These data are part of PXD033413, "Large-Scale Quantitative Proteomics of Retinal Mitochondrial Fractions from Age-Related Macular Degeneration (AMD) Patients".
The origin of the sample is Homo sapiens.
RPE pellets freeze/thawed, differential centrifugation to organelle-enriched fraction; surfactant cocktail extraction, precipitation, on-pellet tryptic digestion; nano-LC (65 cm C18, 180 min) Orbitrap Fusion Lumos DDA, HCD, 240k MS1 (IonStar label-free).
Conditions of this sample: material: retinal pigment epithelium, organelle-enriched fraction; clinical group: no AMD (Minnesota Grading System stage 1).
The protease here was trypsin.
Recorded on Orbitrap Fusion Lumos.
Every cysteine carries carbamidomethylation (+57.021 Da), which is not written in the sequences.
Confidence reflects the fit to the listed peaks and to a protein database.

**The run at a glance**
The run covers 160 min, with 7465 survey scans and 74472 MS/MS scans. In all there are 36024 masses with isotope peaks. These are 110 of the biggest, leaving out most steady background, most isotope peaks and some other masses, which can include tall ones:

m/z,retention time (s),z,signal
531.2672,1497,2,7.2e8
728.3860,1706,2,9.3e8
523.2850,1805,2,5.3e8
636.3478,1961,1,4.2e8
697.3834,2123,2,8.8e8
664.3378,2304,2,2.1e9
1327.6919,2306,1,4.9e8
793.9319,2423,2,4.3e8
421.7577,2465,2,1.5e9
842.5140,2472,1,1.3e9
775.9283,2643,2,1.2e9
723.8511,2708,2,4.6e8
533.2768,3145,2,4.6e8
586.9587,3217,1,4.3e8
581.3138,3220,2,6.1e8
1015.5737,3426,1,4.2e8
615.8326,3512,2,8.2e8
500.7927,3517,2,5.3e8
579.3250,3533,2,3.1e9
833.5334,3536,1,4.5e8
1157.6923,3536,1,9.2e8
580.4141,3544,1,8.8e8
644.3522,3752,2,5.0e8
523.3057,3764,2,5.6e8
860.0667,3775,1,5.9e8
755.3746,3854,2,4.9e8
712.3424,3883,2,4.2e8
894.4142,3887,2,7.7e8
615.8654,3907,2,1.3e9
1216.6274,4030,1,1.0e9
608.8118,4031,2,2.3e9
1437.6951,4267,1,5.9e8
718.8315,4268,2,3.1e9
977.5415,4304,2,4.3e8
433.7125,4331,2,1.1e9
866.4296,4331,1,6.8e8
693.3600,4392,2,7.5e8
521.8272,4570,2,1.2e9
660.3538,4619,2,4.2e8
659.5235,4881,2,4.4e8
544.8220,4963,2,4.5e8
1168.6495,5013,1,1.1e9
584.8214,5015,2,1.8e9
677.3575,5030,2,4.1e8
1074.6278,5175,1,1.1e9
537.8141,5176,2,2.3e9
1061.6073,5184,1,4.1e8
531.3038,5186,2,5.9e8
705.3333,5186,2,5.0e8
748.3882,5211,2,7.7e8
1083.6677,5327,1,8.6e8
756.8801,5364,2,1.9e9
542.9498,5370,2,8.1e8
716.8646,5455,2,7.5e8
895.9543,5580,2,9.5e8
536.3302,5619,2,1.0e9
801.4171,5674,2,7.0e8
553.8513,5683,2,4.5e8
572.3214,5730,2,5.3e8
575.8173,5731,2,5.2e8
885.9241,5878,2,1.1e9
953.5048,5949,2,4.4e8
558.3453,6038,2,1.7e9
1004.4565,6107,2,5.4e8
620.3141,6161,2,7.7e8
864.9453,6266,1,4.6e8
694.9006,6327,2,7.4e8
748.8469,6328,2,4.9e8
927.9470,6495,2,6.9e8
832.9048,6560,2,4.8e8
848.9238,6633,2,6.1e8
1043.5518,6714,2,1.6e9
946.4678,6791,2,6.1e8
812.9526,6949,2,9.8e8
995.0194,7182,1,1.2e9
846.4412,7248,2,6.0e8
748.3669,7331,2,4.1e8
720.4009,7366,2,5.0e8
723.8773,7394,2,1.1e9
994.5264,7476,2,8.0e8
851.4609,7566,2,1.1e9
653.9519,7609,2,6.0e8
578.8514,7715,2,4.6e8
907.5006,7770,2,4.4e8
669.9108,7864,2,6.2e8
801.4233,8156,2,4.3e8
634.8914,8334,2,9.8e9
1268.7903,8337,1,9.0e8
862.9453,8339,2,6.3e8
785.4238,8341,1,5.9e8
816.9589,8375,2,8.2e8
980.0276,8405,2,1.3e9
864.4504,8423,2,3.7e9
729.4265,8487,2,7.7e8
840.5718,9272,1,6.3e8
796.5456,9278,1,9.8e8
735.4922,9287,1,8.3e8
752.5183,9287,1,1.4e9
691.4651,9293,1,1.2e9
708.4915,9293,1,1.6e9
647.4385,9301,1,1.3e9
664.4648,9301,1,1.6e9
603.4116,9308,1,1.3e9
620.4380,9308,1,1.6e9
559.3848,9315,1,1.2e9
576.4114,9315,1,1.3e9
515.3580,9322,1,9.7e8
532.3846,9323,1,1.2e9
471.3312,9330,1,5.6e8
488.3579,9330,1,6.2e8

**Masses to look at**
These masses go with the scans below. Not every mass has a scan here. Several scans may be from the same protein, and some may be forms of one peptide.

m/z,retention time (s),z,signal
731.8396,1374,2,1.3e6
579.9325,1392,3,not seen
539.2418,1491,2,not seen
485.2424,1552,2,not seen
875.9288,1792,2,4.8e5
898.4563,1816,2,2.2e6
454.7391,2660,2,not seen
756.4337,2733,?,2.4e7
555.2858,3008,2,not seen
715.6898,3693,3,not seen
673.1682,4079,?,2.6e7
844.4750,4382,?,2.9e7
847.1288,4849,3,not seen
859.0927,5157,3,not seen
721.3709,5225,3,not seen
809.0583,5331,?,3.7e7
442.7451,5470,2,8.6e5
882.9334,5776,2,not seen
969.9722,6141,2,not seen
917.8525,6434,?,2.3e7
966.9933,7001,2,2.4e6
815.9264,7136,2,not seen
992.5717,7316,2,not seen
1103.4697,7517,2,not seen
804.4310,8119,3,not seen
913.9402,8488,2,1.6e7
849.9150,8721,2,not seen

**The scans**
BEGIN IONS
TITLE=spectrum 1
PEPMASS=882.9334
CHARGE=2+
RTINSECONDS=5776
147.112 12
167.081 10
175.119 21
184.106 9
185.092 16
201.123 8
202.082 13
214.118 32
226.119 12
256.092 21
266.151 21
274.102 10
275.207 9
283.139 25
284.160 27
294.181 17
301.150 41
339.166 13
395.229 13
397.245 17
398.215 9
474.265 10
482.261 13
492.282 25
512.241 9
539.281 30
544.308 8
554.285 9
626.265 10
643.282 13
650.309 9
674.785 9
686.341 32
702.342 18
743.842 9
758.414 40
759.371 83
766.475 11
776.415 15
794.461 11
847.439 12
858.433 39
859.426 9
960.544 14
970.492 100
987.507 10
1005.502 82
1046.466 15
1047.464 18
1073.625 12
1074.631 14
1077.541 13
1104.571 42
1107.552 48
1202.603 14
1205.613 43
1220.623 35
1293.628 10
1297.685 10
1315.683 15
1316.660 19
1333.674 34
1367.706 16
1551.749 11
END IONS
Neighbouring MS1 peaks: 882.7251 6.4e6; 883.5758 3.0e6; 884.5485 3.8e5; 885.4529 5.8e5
Matches: {"VNSMQTVFVGYGSTFK": "firm"}
Source protein: Autotaxin (ENPP2, Q13822)
Interpreted peaks: 147.112 y(1), 201.123 internal TV, 202.082 internal NS, 214.118 b(2), 283.139 b(3)-H2O, 294.181 y(2), 301.150 b(3), 395.229 y(3), 482.261 y(4), 539.281 y(5), 643.282 b(6)-H2O, 702.342 y(6), 759.371 y(7), 858.433 y(8), 1005.502 y(9), 1104.571 y(10), 1205.613 y(11), 1316.660 y(12)-NH3, 1333.674 y(12), 1551.749 y(14)

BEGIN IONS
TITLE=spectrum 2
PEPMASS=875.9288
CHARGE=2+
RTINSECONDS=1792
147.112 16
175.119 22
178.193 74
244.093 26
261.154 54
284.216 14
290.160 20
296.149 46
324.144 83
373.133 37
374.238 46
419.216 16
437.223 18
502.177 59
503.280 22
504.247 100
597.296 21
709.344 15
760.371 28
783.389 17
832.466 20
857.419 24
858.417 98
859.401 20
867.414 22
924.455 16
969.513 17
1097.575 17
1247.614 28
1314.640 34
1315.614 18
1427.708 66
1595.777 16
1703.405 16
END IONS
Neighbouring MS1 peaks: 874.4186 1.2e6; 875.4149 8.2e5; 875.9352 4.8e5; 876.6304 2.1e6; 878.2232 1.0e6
Matches: {"HWIGCGAHLSKPMEK": "firm"}
Source protein: Small ribosomal subunit protein bS16m (MRPS16, Q9Y3D3)
Interpreted peaks: 147.112 y(1), 296.149 a(2), 324.144 b(2), 419.216 b(3)-H2O, 437.223 b(3), 504.247 y(4), 832.466 y(7), 867.414 precursor-NH3²⁺, 969.513 y(8), 1097.575 y(10), 1247.614 b(11), 1427.708 y(13), 1595.777 y(14)-H2O

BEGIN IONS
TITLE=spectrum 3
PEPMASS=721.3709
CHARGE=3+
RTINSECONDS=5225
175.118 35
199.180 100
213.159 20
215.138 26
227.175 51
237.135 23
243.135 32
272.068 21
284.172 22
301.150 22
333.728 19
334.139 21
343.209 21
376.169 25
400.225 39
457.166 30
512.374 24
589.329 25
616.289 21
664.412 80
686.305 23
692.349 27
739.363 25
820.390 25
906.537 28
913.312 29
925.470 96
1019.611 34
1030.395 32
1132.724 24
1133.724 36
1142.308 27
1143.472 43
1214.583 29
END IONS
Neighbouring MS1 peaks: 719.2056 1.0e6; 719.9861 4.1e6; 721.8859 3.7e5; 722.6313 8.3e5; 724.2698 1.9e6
Matches: {"SSHCGSNNSVLLELPIGLHK": "good"}
Source protein: Rho GTPase-activating protein 35 (ARHGAP35, Q9NRY4)
Interpreted peaks: 284.172 y(2), 301.150 internal NSV, 457.166 b(9)-H2O²⁺, 664.412 y(6), 906.537 y(8), 913.312 b(9)-H2O, 1019.611 y(9), 1030.395 b(10), 1132.724 y(10), 1143.472 b(11)

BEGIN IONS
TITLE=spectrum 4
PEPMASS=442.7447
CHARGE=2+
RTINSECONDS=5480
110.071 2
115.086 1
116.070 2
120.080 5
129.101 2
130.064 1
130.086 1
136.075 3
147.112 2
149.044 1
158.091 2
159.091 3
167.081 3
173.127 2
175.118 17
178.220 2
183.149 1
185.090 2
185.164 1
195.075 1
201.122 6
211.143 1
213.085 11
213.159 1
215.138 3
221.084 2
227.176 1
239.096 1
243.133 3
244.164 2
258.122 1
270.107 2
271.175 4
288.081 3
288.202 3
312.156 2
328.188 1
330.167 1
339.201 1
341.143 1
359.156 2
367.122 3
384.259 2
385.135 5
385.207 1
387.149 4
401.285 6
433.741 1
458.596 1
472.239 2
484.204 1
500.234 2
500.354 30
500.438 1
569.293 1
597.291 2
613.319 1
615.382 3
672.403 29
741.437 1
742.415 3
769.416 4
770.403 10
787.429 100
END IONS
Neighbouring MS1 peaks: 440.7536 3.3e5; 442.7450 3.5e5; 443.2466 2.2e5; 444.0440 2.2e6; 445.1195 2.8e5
Matches: {"PDAAEILR": "firm"}
Source protein: CAP-Gly domain-containing linker protein 2 (CLIP2, Q9UDT6)
Interpreted peaks: 158.091 y(1)-NH3, 175.118 y(1), 185.090 a(2), 195.075 b(2)-H2O, 213.085 b(2), 215.138 internal EI-CO, 227.176 internal IL, 243.133 internal EI, 271.175 y(2)-NH3, 288.202 y(2), 328.188 y(6)-NH3²⁺, 384.259 y(3)-NH3, 385.207 y(7)-H2O²⁺, 387.149 internal DAAE, 401.285 y(3), 433.741 precursor-H2O²⁺, 484.204 b(5), 569.293 a(6), 597.291 b(6), 672.403 y(6), 769.416 y(7)-H2O, 770.403 y(7)-NH3, 787.429 y(7)

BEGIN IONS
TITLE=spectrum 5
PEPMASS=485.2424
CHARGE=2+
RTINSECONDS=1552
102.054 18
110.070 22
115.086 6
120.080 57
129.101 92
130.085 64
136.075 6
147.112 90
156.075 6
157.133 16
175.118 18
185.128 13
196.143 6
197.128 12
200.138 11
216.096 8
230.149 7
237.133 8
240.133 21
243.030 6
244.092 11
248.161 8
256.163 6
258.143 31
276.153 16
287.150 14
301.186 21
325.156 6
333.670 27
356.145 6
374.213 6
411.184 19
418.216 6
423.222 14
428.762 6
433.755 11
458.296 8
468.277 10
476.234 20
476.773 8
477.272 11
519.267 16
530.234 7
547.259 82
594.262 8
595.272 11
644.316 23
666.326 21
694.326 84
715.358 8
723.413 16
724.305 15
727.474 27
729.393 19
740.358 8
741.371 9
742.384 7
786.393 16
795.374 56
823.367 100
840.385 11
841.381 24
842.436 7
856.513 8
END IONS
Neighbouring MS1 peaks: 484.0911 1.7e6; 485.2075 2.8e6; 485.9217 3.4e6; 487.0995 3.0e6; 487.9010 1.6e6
Matches: {"FRNEFEK": "good"}
Source protein: Phytanoyl-CoA dioxygenase, peroxisomal (PHYH, O14832)
Interpreted peaks: 102.054 immonium E, 120.080 immonium F, 129.101 y(1)-H2O, 130.085 y(1)-NH3, 147.112 y(1), 216.096 internal NE-CO, 244.092 internal NE, 258.143 y(2)-H2O, 276.153 y(2), 287.150 b(2)-NH3, 418.216 b(3), 423.222 y(3), 476.234 precursor-H2O²⁺, 519.267 a(4), 530.234 b(4)-NH3, 547.259 b(4), 666.326 a(5), 694.326 b(5), 795.374 a(6), 823.367 b(6)

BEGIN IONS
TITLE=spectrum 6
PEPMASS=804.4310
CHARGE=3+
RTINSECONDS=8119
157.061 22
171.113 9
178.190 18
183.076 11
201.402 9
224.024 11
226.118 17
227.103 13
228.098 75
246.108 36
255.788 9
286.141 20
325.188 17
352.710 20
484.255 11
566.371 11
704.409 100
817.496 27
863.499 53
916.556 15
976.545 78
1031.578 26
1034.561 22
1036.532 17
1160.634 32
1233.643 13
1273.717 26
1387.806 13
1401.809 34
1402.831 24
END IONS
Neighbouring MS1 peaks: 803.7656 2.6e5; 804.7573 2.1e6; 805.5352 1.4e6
Matches: {"SSAVDPEPQVKLEDVLPLAFTR": "good"}
Source protein: Heterochromatin protein 1-binding protein 3 (HP1BP3, Q5SSJ5)
Interpreted peaks: 157.061 b(2)-H2O, 171.113 internal AV, 226.118 internal PQ, 227.103 internal PE, 228.098 b(3)-H2O, 246.108 b(3), 286.141 internal AVD, 325.188 internal PQV, 352.710 y(6)²⁺, 704.409 y(6), 817.496 y(7), 863.499 y(15)²⁺, 916.556 y(8), 976.545 y(17)²⁺, 1031.578 y(9), 1160.634 y(10), 1233.643 b(12)-H2O, 1273.717 y(11), 1401.809 y(12)

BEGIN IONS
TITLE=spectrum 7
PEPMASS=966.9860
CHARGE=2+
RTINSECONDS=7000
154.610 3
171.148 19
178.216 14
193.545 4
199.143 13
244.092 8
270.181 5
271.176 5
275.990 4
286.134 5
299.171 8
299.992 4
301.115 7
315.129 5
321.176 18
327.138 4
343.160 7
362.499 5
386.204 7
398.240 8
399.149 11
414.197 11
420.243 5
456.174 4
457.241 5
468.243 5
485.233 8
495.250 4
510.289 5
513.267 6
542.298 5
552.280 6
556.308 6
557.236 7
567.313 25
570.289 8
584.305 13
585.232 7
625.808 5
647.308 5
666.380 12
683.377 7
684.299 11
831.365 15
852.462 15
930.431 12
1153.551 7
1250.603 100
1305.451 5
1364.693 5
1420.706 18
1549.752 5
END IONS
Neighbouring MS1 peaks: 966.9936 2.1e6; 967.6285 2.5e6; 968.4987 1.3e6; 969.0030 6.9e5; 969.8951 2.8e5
Matches: {"VVADGAGLPGEDWVFVSSK": "firm"}
Source protein: GDP-L-fucose synthase (GFUS, Q13630)
Interpreted peaks: 171.148 a(2), 199.143 b(2), 244.092 internal ADG, 270.181 b(3), 299.171 internal GAGL, 301.115 internal DGAG, 315.129 internal ADGA, 321.176 y(3), 343.160 internal VADG, 399.149 internal PGED, 420.243 y(4), 495.250 b(6)-H2O, 513.267 b(6), 552.280 b(7)-H2O, 567.313 y(5), 570.289 b(7), 585.232 internal PGEDW, 625.808 y(11)²⁺, 666.380 y(6), 683.377 b(8), 684.299 internal PGEDWV, 852.462 y(7), 1153.551 y(10), 1250.603 y(11), 1420.706 y(13)

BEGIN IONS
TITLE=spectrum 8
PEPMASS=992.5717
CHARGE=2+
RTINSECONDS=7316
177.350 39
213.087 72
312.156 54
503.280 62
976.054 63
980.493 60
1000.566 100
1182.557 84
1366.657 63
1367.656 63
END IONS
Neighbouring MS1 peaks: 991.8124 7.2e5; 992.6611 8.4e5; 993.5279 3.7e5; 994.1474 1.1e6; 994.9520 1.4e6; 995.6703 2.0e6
Matches: {"VIVDATTGLIPLTSVPTSAK with an M+1 precursor": "tentative"}
Source protein: Protein HEG homolog 1 (HEG1, Q9ULI3), if the peptide is right
Interpreted peaks: 503.280 y(5), 1000.566 y(10)

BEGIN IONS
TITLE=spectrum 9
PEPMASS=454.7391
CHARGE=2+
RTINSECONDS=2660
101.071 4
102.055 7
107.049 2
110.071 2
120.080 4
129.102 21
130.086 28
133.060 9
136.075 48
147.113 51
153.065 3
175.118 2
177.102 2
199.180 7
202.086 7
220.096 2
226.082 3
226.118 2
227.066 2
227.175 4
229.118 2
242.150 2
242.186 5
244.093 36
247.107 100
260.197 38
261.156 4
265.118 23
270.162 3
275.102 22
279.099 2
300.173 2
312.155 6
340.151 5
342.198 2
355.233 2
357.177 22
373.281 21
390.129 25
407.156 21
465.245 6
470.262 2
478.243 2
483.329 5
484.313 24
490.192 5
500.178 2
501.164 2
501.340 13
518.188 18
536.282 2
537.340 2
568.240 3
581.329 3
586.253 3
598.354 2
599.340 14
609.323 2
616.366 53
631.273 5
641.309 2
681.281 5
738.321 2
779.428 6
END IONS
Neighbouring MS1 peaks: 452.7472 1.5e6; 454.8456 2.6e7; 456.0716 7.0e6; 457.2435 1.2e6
Matches: {"EYDQLLK": "firm"}
Source protein: B-cell receptor-associated protein 29 (BCAP29, Q9UHQ4)
Interpreted peaks: 101.071 immonium Q, 102.055 a(1), 129.102 y(1)-H2O, 130.086 y(1)-NH3, 136.075 immonium Y, 147.113 y(1), 199.180 internal LL-CO, 227.175 internal LL, 242.150 internal QL, 242.186 y(2)-H2O, 244.093 internal DQ, 260.197 y(2), 265.118 a(2), 275.102 b(2)-H2O, 279.099 internal YD, 300.173 y(5)-NH3²⁺, 355.233 internal QLL, 357.177 internal DQL, 373.281 y(3), 390.129 b(3)-H2O, 407.156 internal YDQ, 470.262 internal DQLL, 483.329 y(4)-H2O, 484.313 y(4)-NH3, 501.340 y(4), 518.188 b(4)-H2O, 598.354 y(5)-H2O, 599.340 y(5)-NH3, 616.366 y(5), 631.273 b(5)-H2O, 779.428 y(6)

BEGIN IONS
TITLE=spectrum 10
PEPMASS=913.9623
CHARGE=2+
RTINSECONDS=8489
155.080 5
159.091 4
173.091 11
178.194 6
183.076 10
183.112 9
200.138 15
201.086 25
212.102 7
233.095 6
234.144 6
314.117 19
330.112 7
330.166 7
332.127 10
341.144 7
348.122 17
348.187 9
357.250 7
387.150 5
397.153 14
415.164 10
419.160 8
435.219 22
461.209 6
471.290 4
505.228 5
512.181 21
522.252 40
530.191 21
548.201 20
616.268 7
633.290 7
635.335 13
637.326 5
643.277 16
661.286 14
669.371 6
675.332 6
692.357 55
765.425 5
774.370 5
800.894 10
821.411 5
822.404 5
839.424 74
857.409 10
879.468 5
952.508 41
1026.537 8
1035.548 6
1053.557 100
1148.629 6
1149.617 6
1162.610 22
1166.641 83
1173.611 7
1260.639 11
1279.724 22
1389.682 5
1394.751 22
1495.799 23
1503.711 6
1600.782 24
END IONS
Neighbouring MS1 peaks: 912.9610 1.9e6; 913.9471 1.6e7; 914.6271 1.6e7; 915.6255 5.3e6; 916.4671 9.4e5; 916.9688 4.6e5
Matches: {"EAMTDIITLFGLSSNSK": "firm"}
Source protein: Carnitine O-palmitoyltransferase 1, liver isoform (CPT1A, P50416)
Interpreted peaks: 173.091 a(2), 183.076 b(2)-H2O, 201.086 b(2), 233.095 internal MT, 234.144 y(2), 314.117 b(3)-H2O, 330.112 internal MTD-H2O, 330.166 internal TDI, 332.127 b(3), 348.122 internal MTD, 348.187 y(3), 415.164 b(4)-H2O, 419.160 internal AMTD, 435.219 y(4), 461.209 internal MTDI, 505.228 y(5)-NH3, 522.252 y(5), 530.191 b(5)-H2O, 548.201 b(5), 633.290 a(6), 635.335 y(6), 643.277 b(6)-H2O, 661.286 b(6), 675.332 y(7)-NH3, 692.357 y(7), 774.370 b(7), 821.411 y(8)-H2O, 822.404 y(8)-NH3, 839.424 y(8), 857.409 b(8)-H2O, 952.508 y(9), 1035.548 y(10)-H2O, 1053.557 y(10), 1148.629 y(11)-H2O, 1149.617 y(11)-NH3, 1166.641 y(11), 1279.724 y(12), 1394.751 y(13), 1495.799 y(14)
Another precursor seems to contribute: QVPNESFFNFFNPLK, 2+, precursor 914.46. Ions: 357.250 y(3), 471.290 y(4), 765.425 y(6), 879.468 y(7), 1026.537 y(8), 1173.611 y(9), 1260.639 y(10), 1389.682 y(11), 1600.782 y(13)

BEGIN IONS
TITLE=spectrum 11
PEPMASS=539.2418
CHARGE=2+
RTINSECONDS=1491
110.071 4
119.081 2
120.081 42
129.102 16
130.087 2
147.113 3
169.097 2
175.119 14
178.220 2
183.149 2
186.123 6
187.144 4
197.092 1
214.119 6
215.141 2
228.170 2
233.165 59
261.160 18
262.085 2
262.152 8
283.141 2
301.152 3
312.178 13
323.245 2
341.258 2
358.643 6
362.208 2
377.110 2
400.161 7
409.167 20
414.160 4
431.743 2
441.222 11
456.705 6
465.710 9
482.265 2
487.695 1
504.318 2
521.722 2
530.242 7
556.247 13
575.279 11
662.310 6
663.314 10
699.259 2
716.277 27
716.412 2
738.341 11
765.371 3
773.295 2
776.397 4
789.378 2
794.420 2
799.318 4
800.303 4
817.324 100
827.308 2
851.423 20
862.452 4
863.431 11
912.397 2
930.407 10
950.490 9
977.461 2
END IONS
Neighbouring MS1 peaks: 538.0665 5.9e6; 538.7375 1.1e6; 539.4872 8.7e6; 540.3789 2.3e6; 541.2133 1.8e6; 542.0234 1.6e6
Matches: {"FLTCDEHR": "firm"}
Source protein: Inositol 1,4,5-trisphosphate-gated calcium channel ITPR1 (ITPR1, Q14643)
Interpreted peaks: 110.071 immonium H, 120.081 immonium F, 175.119 y(1), 187.144 internal LT-CO, 215.141 internal LT, 233.165 a(2), 261.160 b(2), 262.085 internal TC, 312.178 y(2), 358.643 y(5)²⁺, 362.208 b(3), 377.110 internal TCD, 400.161 y(6)-H2O²⁺, 409.167 y(6)²⁺, 441.222 y(3), 456.705 y(7)-H2O²⁺, 465.710 y(7)²⁺, 530.242 precursor-H2O²⁺, 556.247 y(4), 716.277 y(5), 799.318 y(6)-H2O, 800.303 y(6)-NH3, 817.324 y(6), 912.397 y(7)-H2O, 930.407 y(7)

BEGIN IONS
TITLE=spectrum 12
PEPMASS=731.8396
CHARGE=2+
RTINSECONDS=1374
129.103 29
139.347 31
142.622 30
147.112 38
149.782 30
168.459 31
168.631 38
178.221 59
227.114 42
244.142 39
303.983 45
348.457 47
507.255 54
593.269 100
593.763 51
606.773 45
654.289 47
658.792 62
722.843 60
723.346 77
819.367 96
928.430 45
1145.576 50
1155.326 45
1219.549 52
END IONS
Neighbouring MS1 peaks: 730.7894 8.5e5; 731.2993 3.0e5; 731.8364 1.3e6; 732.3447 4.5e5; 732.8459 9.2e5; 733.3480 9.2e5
Matches: {"SRPDAYEHTQMK": "good"}
Source protein: B-cell receptor-associated protein 29 (BCAP29, Q9UHQ4)
Interpreted peaks: 129.103 y(1)-H2O, 147.112 y(1), 227.114 b(2)-NH3, 244.142 b(2), 507.255 y(4), 593.269 b(10)²⁺, 658.792 b(11)²⁺, 722.843 precursor-H2O²⁺, 723.346 precursor-H2O²⁺ 13C, 819.367 b(7), 1219.549 y(10)

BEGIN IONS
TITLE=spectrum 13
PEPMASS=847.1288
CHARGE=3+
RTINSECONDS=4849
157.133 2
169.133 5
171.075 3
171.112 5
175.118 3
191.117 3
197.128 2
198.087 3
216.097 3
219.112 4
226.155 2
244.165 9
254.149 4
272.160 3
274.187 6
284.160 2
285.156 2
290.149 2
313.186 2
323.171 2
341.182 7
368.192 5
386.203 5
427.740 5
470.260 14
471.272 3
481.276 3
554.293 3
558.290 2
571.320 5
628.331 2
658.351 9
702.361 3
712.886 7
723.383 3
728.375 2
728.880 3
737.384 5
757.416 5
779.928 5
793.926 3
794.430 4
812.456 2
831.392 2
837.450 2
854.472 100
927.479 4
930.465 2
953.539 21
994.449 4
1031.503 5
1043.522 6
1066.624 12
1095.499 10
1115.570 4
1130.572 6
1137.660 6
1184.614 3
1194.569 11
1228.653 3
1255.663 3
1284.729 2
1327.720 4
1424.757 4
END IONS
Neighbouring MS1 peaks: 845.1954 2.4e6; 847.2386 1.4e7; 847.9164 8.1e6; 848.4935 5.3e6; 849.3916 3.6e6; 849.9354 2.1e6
Matches: {"IGTSPVKEDKEAFAIVPVSPAEVR": "firm"}
Source protein: Inositol 1,4,5-trisphosphate-gated calcium channel ITPR1 (ITPR1, Q14643)
Interpreted peaks: 169.133 internal PV-CO, 171.112 b(2), 175.118 y(1), 191.117 internal AF-CO, 197.128 internal PV, 219.112 internal AF, 244.165 a(3), 254.149 b(3)-H2O, 272.160 b(3), 274.187 y(2), 284.160 internal SPV, 290.149 internal AFA, 341.182 b(4)-H2O, 386.203 y(3)-NH3, 427.740 y(8)²⁺, 554.293 y(5)-NH3, 571.320 y(5), 628.331 b(12)²⁺, 658.351 y(6), 728.375 b(14)-H2O²⁺, 728.880 b(14)-H2O²⁺ 13C, 737.384 b(14)²⁺, 757.416 y(7), 793.926 b(15)²⁺, 794.430 b(15)²⁺ 13C, 812.456 b(8), 837.450 y(8)-NH3, 854.472 y(8), 927.479 b(9), 953.539 y(9), 1066.624 y(10), 1137.660 y(11), 1184.614 b(11), 1255.663 b(12), 1284.729 y(12)
Another precursor seems to contribute: GINTLVTYDM(ox)VPEPK, 2+, precursor 846.93. Ions: 285.156 b(3), 470.260 y(4), 831.392 y(7), 994.449 y(8), 1095.499 y(9), 1194.569 y(10)

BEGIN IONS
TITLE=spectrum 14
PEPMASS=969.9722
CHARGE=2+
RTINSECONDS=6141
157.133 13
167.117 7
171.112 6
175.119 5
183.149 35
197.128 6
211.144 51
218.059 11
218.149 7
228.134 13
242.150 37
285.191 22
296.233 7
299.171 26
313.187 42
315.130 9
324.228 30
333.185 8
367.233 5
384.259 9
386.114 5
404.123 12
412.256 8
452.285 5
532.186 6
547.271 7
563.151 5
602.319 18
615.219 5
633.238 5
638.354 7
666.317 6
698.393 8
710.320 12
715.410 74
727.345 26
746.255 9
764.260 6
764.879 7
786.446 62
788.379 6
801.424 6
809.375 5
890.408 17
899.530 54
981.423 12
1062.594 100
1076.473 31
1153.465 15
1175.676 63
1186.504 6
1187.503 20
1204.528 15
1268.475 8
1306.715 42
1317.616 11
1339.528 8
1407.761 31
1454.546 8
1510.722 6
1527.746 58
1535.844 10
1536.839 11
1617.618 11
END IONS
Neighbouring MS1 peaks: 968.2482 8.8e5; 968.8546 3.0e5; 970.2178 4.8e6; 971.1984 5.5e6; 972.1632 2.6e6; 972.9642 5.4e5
Matches: {"GCGEQTMIYLAPTLAASR": "firm"}
Source protein: Complement C4-B (C4B, P0C0L5) (or a close relative)
Interpreted peaks: 175.119 y(1), 218.059 b(2), 315.130 internal GEQ, 333.185 y(3), 386.114 b(4)-H2O, 404.123 b(4), 532.186 b(5), 615.219 b(6)-H2O, 633.238 b(6), 715.410 y(7), 746.255 b(7)-H2O, 764.260 b(7), 786.446 y(8), 899.530 y(9), 1062.594 y(10), 1175.676 y(11), 1306.715 y(12), 1407.761 y(13)

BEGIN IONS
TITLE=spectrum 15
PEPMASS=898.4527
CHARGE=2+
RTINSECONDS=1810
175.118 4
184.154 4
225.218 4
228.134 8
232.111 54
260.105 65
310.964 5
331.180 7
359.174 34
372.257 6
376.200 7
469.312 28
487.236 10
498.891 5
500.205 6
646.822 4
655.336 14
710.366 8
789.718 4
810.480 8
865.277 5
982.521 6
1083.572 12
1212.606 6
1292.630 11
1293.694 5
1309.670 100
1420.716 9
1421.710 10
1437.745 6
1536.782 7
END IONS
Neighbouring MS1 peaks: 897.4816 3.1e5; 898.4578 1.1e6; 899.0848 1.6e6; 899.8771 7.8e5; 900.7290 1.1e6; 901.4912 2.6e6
Matches: {"CVVQPETGDLNNPPKK": "firm"}
Source protein: Inositol 1,4,5-trisphosphate-gated calcium channel ITPR1 (ITPR1, Q14643)
Interpreted peaks: 228.134 internal VQ, 232.111 a(2), 260.105 b(2), 331.180 a(3), 359.174 b(3), 372.257 y(3), 469.312 y(4), 487.236 b(4), 646.822 y(12)-NH3²⁺, 655.336 y(12)²⁺, 710.366 y(13)-H2O²⁺, 810.480 y(7), 982.521 y(9), 1083.572 y(10), 1212.606 y(11), 1292.630 y(12)-NH3, 1309.670 y(12), 1420.716 y(13)-NH3, 1421.710 y(13)-NH3 13C, 1437.745 y(13), 1536.782 y(14)

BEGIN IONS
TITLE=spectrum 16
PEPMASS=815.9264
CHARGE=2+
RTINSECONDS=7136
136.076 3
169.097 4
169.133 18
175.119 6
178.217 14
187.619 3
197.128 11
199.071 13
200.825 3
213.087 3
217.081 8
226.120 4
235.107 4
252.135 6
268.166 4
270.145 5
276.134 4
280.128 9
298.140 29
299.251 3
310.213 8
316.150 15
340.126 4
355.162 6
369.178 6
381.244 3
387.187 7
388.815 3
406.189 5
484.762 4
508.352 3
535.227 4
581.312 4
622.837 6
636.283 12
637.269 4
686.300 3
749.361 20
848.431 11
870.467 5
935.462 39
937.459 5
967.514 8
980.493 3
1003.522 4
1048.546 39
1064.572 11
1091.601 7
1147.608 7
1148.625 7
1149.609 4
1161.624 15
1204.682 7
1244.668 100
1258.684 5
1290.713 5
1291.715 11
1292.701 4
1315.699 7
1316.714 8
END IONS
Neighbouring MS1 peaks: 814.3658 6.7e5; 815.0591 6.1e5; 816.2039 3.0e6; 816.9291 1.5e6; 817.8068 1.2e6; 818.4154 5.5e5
Matches: {"ESVAPVLSVLTECAR": "firm"}
Source protein: Chaperone Ric-8A (RIC8A, Q9NPQ8)
Interpreted peaks: 169.097 internal AP, 169.133 internal PV-CO, 175.119 y(1), 197.128 internal PV, 199.071 b(2)-H2O, 217.081 b(2), 268.166 internal VAP, 298.140 b(3)-H2O, 310.213 internal PVL, 316.150 b(3), 369.178 b(4)-H2O, 387.187 b(4), 406.189 y(3), 535.227 y(4), 622.837 y(11)²⁺, 636.283 y(5), 749.361 y(6), 848.431 y(7), 935.462 y(8), 1048.546 y(9), 1147.608 y(10), 1244.668 y(11), 1315.699 y(12)
Another precursor seems to contribute: EAFQPQEPDFPPPPPDLEQLR, 3+, precursor 816.40. Ions: 870.467 y(7), 967.514 y(8), 1064.572 y(9), 1161.624 y(10), 1258.684 y(11)

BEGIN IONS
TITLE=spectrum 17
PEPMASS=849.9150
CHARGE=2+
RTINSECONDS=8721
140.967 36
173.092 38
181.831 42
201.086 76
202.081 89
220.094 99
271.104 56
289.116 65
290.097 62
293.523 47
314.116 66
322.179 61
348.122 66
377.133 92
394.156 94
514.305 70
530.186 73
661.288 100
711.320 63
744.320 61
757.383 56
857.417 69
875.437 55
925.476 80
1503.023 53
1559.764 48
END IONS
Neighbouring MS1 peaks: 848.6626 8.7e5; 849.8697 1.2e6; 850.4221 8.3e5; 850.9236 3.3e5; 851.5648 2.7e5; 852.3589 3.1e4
Against scan 10, this peptide measures about 128.09 Da lighter. The peaks in common include scan 10's b(2) and b(6). Shifted by that mass: scan 10's y(3) to 220.094 (y(2) here), y(5) to 394.156 (y(4) here), y(8) to 711.320 (y(7) here), y(10) to 925.476 (y(9) here).
Matches: {"EAMTDIITLFGLSSNS": "good"}
Source protein: Carnitine O-palmitoyltransferase 1, liver isoform (CPT1A, P50416)
Interpreted peaks: 173.092 a(2), 201.086 b(2), 202.081 y(2)-H2O, 220.094 y(2), 289.116 y(3)-H2O, 290.097 y(3)-NH3, 314.116 b(3)-H2O, 348.122 internal MTD, 377.133 y(4)-NH3, 394.156 y(4), 530.186 b(5)-H2O, 661.288 b(6), 711.320 y(7), 857.417 b(8)-H2O, 925.476 y(9)

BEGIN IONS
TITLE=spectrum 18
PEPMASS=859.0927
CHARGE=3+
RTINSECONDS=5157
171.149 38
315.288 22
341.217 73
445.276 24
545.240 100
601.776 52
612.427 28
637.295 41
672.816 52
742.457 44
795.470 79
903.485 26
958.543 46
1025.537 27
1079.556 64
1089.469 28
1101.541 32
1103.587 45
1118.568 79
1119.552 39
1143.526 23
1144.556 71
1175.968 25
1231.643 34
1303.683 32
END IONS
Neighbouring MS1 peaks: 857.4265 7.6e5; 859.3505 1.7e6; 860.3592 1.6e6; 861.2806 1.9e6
Matches: {"KPTHRQHDTQDLLEEVLCAER": "tentative", "QESEGSDLLENHIKKLEGETYR": "speculative"}
More than one sequence is compatible with the scan.
Source protein: Isoform 2 of Trafficking kinesin-binding protein 1 (TRAK1, Q9UPV9-2), if the peptide is right
Interpreted peaks for the first candidate: 672.816 b(11)²⁺, 1101.541 b(9), 1118.568 y(9), 1231.643 y(10)

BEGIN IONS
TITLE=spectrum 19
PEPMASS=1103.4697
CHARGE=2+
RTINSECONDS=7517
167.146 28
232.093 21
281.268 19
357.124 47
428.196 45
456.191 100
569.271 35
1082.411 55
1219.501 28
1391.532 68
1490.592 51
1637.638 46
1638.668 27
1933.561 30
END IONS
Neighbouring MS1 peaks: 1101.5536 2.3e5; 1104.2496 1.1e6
Matches: {"CVN(-nh3)VIFVGDHGMEDVTCDR": "tentative"}
Source protein: Autotaxin (ENPP2, Q13822), if the peptide is right
Interpreted peaks: 357.124 b(3), 428.196 a(4), 456.191 b(4), 569.271 b(5), 1082.411 y(9), 1219.501 y(10), 1391.532 y(12), 1490.592 y(13), 1637.638 y(14), 1638.668 b(15)-NH3

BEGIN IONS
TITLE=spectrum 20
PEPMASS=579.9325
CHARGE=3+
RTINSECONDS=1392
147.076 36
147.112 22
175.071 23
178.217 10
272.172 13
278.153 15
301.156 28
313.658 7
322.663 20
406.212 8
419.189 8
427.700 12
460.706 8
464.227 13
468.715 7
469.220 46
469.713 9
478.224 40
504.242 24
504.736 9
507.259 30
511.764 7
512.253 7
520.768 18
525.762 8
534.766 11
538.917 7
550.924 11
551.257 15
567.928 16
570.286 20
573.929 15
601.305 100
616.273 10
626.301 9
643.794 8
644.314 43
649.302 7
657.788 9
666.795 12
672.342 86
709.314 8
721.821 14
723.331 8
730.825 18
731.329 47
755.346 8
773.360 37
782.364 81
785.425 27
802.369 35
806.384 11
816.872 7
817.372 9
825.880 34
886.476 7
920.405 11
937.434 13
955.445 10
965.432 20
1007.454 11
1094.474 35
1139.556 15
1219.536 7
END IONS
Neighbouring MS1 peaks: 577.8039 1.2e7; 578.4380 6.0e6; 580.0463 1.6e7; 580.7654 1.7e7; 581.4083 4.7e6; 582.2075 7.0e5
Against scan 12, this peptide measures about 275.11 Da heavier. The peaks in common include that scan's y(1), y(4) and y(10). Shifted by that mass, divided by the ion's charge: scan 12's b(7) to 1094.474 (b(10) here), b(10)²⁺ to 730.825 (b(13)²⁺ here).
Matches: {"SSTSRPDAYEHTQMK": "firm"}
Source protein: B-cell receptor-associated protein 29 (BCAP29, Q9UHQ4)
Interpreted peaks: 147.076 a(2), 147.112 y(1), 175.071 b(2), 278.153 y(2), 313.658 y(5)-H2O²⁺, 322.663 y(5)²⁺, 406.212 y(3), 468.715 y(7)²⁺, 507.259 y(4), 550.924 y(14)³⁺, 551.257 y(14)³⁺ 13C, 573.929 precursor-H2O³⁺, 616.273 b(11)²⁺, 644.314 y(5), 657.788 b(12)-H2O²⁺, 666.795 b(12)²⁺, 721.821 b(13)-H2O²⁺, 723.331 y(12)-NH3²⁺, 730.825 b(13)²⁺, 731.329 b(7), 755.346 y(6)-H2O, 773.360 y(6), 782.364 y(13)²⁺, 802.369 b(8), 816.872 y(14)-H2O²⁺, 817.372 y(14)-NH3²⁺, 825.880 y(14)²⁺, 937.434 a(9), 965.432 b(9), 1007.454 y(8), 1094.474 b(10), 1219.536 y(10)
Another precursor seems to contribute: KSNIHCNTIAPNAGSR, 3+, precursor 580.62. Ions: 601.305 y(6), 672.342 y(7), 785.425 y(8), 886.476 y(9), 955.445 b(8), 1139.556 b(10)

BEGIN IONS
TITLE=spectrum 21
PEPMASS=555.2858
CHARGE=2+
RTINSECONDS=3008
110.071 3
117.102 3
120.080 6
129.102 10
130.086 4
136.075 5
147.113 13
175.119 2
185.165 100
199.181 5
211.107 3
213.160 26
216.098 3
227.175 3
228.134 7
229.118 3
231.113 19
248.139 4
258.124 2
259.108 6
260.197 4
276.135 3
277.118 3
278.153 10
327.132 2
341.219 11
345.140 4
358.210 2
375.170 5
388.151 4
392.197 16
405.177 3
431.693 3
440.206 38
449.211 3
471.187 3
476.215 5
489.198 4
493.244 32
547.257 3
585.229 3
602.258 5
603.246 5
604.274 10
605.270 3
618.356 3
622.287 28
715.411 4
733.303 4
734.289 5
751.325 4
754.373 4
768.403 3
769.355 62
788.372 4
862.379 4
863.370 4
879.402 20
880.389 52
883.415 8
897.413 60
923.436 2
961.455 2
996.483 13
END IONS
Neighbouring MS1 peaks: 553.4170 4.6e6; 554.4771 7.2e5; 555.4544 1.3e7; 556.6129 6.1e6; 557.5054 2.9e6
Matches: {"LVQFETNMK": "firm"}
Source protein: Mitochondrial amidoxime reducing component 2 (MTARC2, Q969Z3)
Interpreted peaks: 120.080 immonium F, 129.102 y(1)-H2O, 130.086 y(1)-NH3, 147.113 y(1), 185.165 a(2), 213.160 b(2), 216.098 internal TN, 228.134 internal VQ, 248.139 internal QF-CO, 259.108 internal FE-H2O, 276.135 internal QF, 277.118 internal FE, 278.153 y(2), 327.132 internal ETN-H2O, 341.219 b(3), 345.140 internal ETN, 375.170 y(3)-NH3, 392.197 y(3), 405.177 internal QFE, 440.206 y(7)-H2O²⁺, 449.211 y(7)²⁺, 476.215 y(4)-NH3, 493.244 y(4), 604.274 y(5)-H2O, 622.287 y(5), 769.355 y(6), 879.402 y(7)-H2O, 880.389 y(7)-NH3, 897.413 y(7), 996.483 y(8)

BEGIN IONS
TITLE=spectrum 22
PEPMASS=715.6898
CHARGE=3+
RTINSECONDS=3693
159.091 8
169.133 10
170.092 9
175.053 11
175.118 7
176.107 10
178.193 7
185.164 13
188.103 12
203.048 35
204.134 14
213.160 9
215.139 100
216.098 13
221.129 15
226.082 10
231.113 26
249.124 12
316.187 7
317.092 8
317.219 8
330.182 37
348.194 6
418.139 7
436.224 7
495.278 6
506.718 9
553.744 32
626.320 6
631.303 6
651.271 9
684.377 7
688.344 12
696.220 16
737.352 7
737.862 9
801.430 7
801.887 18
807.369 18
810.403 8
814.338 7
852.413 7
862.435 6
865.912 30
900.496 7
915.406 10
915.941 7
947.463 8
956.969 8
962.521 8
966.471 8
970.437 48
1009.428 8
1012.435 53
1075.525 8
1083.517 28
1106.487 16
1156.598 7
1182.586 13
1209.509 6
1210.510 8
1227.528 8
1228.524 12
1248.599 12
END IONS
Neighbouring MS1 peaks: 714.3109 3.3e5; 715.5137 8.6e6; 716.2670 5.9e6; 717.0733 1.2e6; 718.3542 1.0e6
Matches: {"LMLHMHVDRDPQEQVTPV": "firm"}
Source protein: Inositol 1,4,5-trisphosphate-gated calcium channel ITPR1 (ITPR1, Q14643)
Interpreted peaks: 215.139 y(2), 316.187 y(3), 495.278 b(4), 626.320 b(5), 737.352 b(12)²⁺, 801.887 b(13)²⁺, 862.435 b(7), 865.912 b(14)²⁺, 956.969 b(16)-H2O²⁺, 1248.599 b(10)

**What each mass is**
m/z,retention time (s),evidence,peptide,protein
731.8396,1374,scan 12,SRPDAYEHTQMK,BCAP29
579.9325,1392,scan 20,SSTSRPDAYEHTQMK,BCAP29
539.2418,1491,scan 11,FLTCDEHR,ITPR1
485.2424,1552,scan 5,FRNEFEK,PHYH
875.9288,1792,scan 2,HWIGCGAHLSKPMEK,MRPS16
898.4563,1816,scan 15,CVVQPETGDLNNPPKK,ITPR1
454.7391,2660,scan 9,EYDQLLK,BCAP29
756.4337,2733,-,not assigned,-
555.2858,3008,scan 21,LVQFETNMK,MTARC2
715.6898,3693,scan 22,LMLHMHVDRDPQEQVTPV,ITPR1
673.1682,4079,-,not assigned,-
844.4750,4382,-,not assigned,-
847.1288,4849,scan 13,IGTSPVKEDKEAFAIVPVSPAEVR,ITPR1
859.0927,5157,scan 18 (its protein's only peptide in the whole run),KPTHRQHDTQDLLEEVLCAER (only a guess),"TRAK1, if the peptide is right (rests on one peptide)"
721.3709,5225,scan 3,SSHCGSNNSVLLELPIGLHK,ARHGAP35
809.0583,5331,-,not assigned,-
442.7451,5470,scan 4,PDAAEILR,CLIP2
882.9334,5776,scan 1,VNSMQTVFVGYGSTFK,ENPP2
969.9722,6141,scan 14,GCGEQTMIYLAPTLAASR,C4B (or a close relative)
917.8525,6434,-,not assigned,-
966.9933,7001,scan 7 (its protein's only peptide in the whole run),VVADGAGLPGEDWVFVSSK,GFUS (rests on one peptide)
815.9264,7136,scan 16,ESVAPVLSVLTECAR,RIC8A
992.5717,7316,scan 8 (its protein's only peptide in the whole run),VIVDATTGLIPLTSVPTSAK with an M+1 precursor (uncertain),"HEG1, if the peptide is right (rests on one peptide)"
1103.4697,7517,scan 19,CVN(-nh3)VIFVGDHGMEDVTCDR (only a guess),"ENPP2, if the peptide is right"
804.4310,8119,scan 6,SSAVDPEPQVKLEDVLPLAFTR,HP1BP3
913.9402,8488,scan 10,EAMTDIITLFGLSSNSK,CPT1A
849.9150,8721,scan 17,EAMTDIITLFGLSSNS,CPT1A

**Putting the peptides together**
- Scans 9, 12 and 20: 3 peptides of B-cell receptor-associated protein 29 (BCAP29, Q9UHQ4). These scans cover residues 82-96 and 218-224 of its 241 residues.
- Scans 10 and 17: 2 peptides of Carnitine O-palmitoyltransferase 1, liver isoform (CPT1A, P50416). These scans cover residues 756-772 of its 773 residues.
- Scans 11, 13, 15 and 22: 4 peptides of Inositol 1,4,5-trisphosphate-gated calcium channel ITPR1 (ITPR1, Q14643). These scans cover residues 37-52, 250-257, 418-441 and 785-802 of its 2758 residues.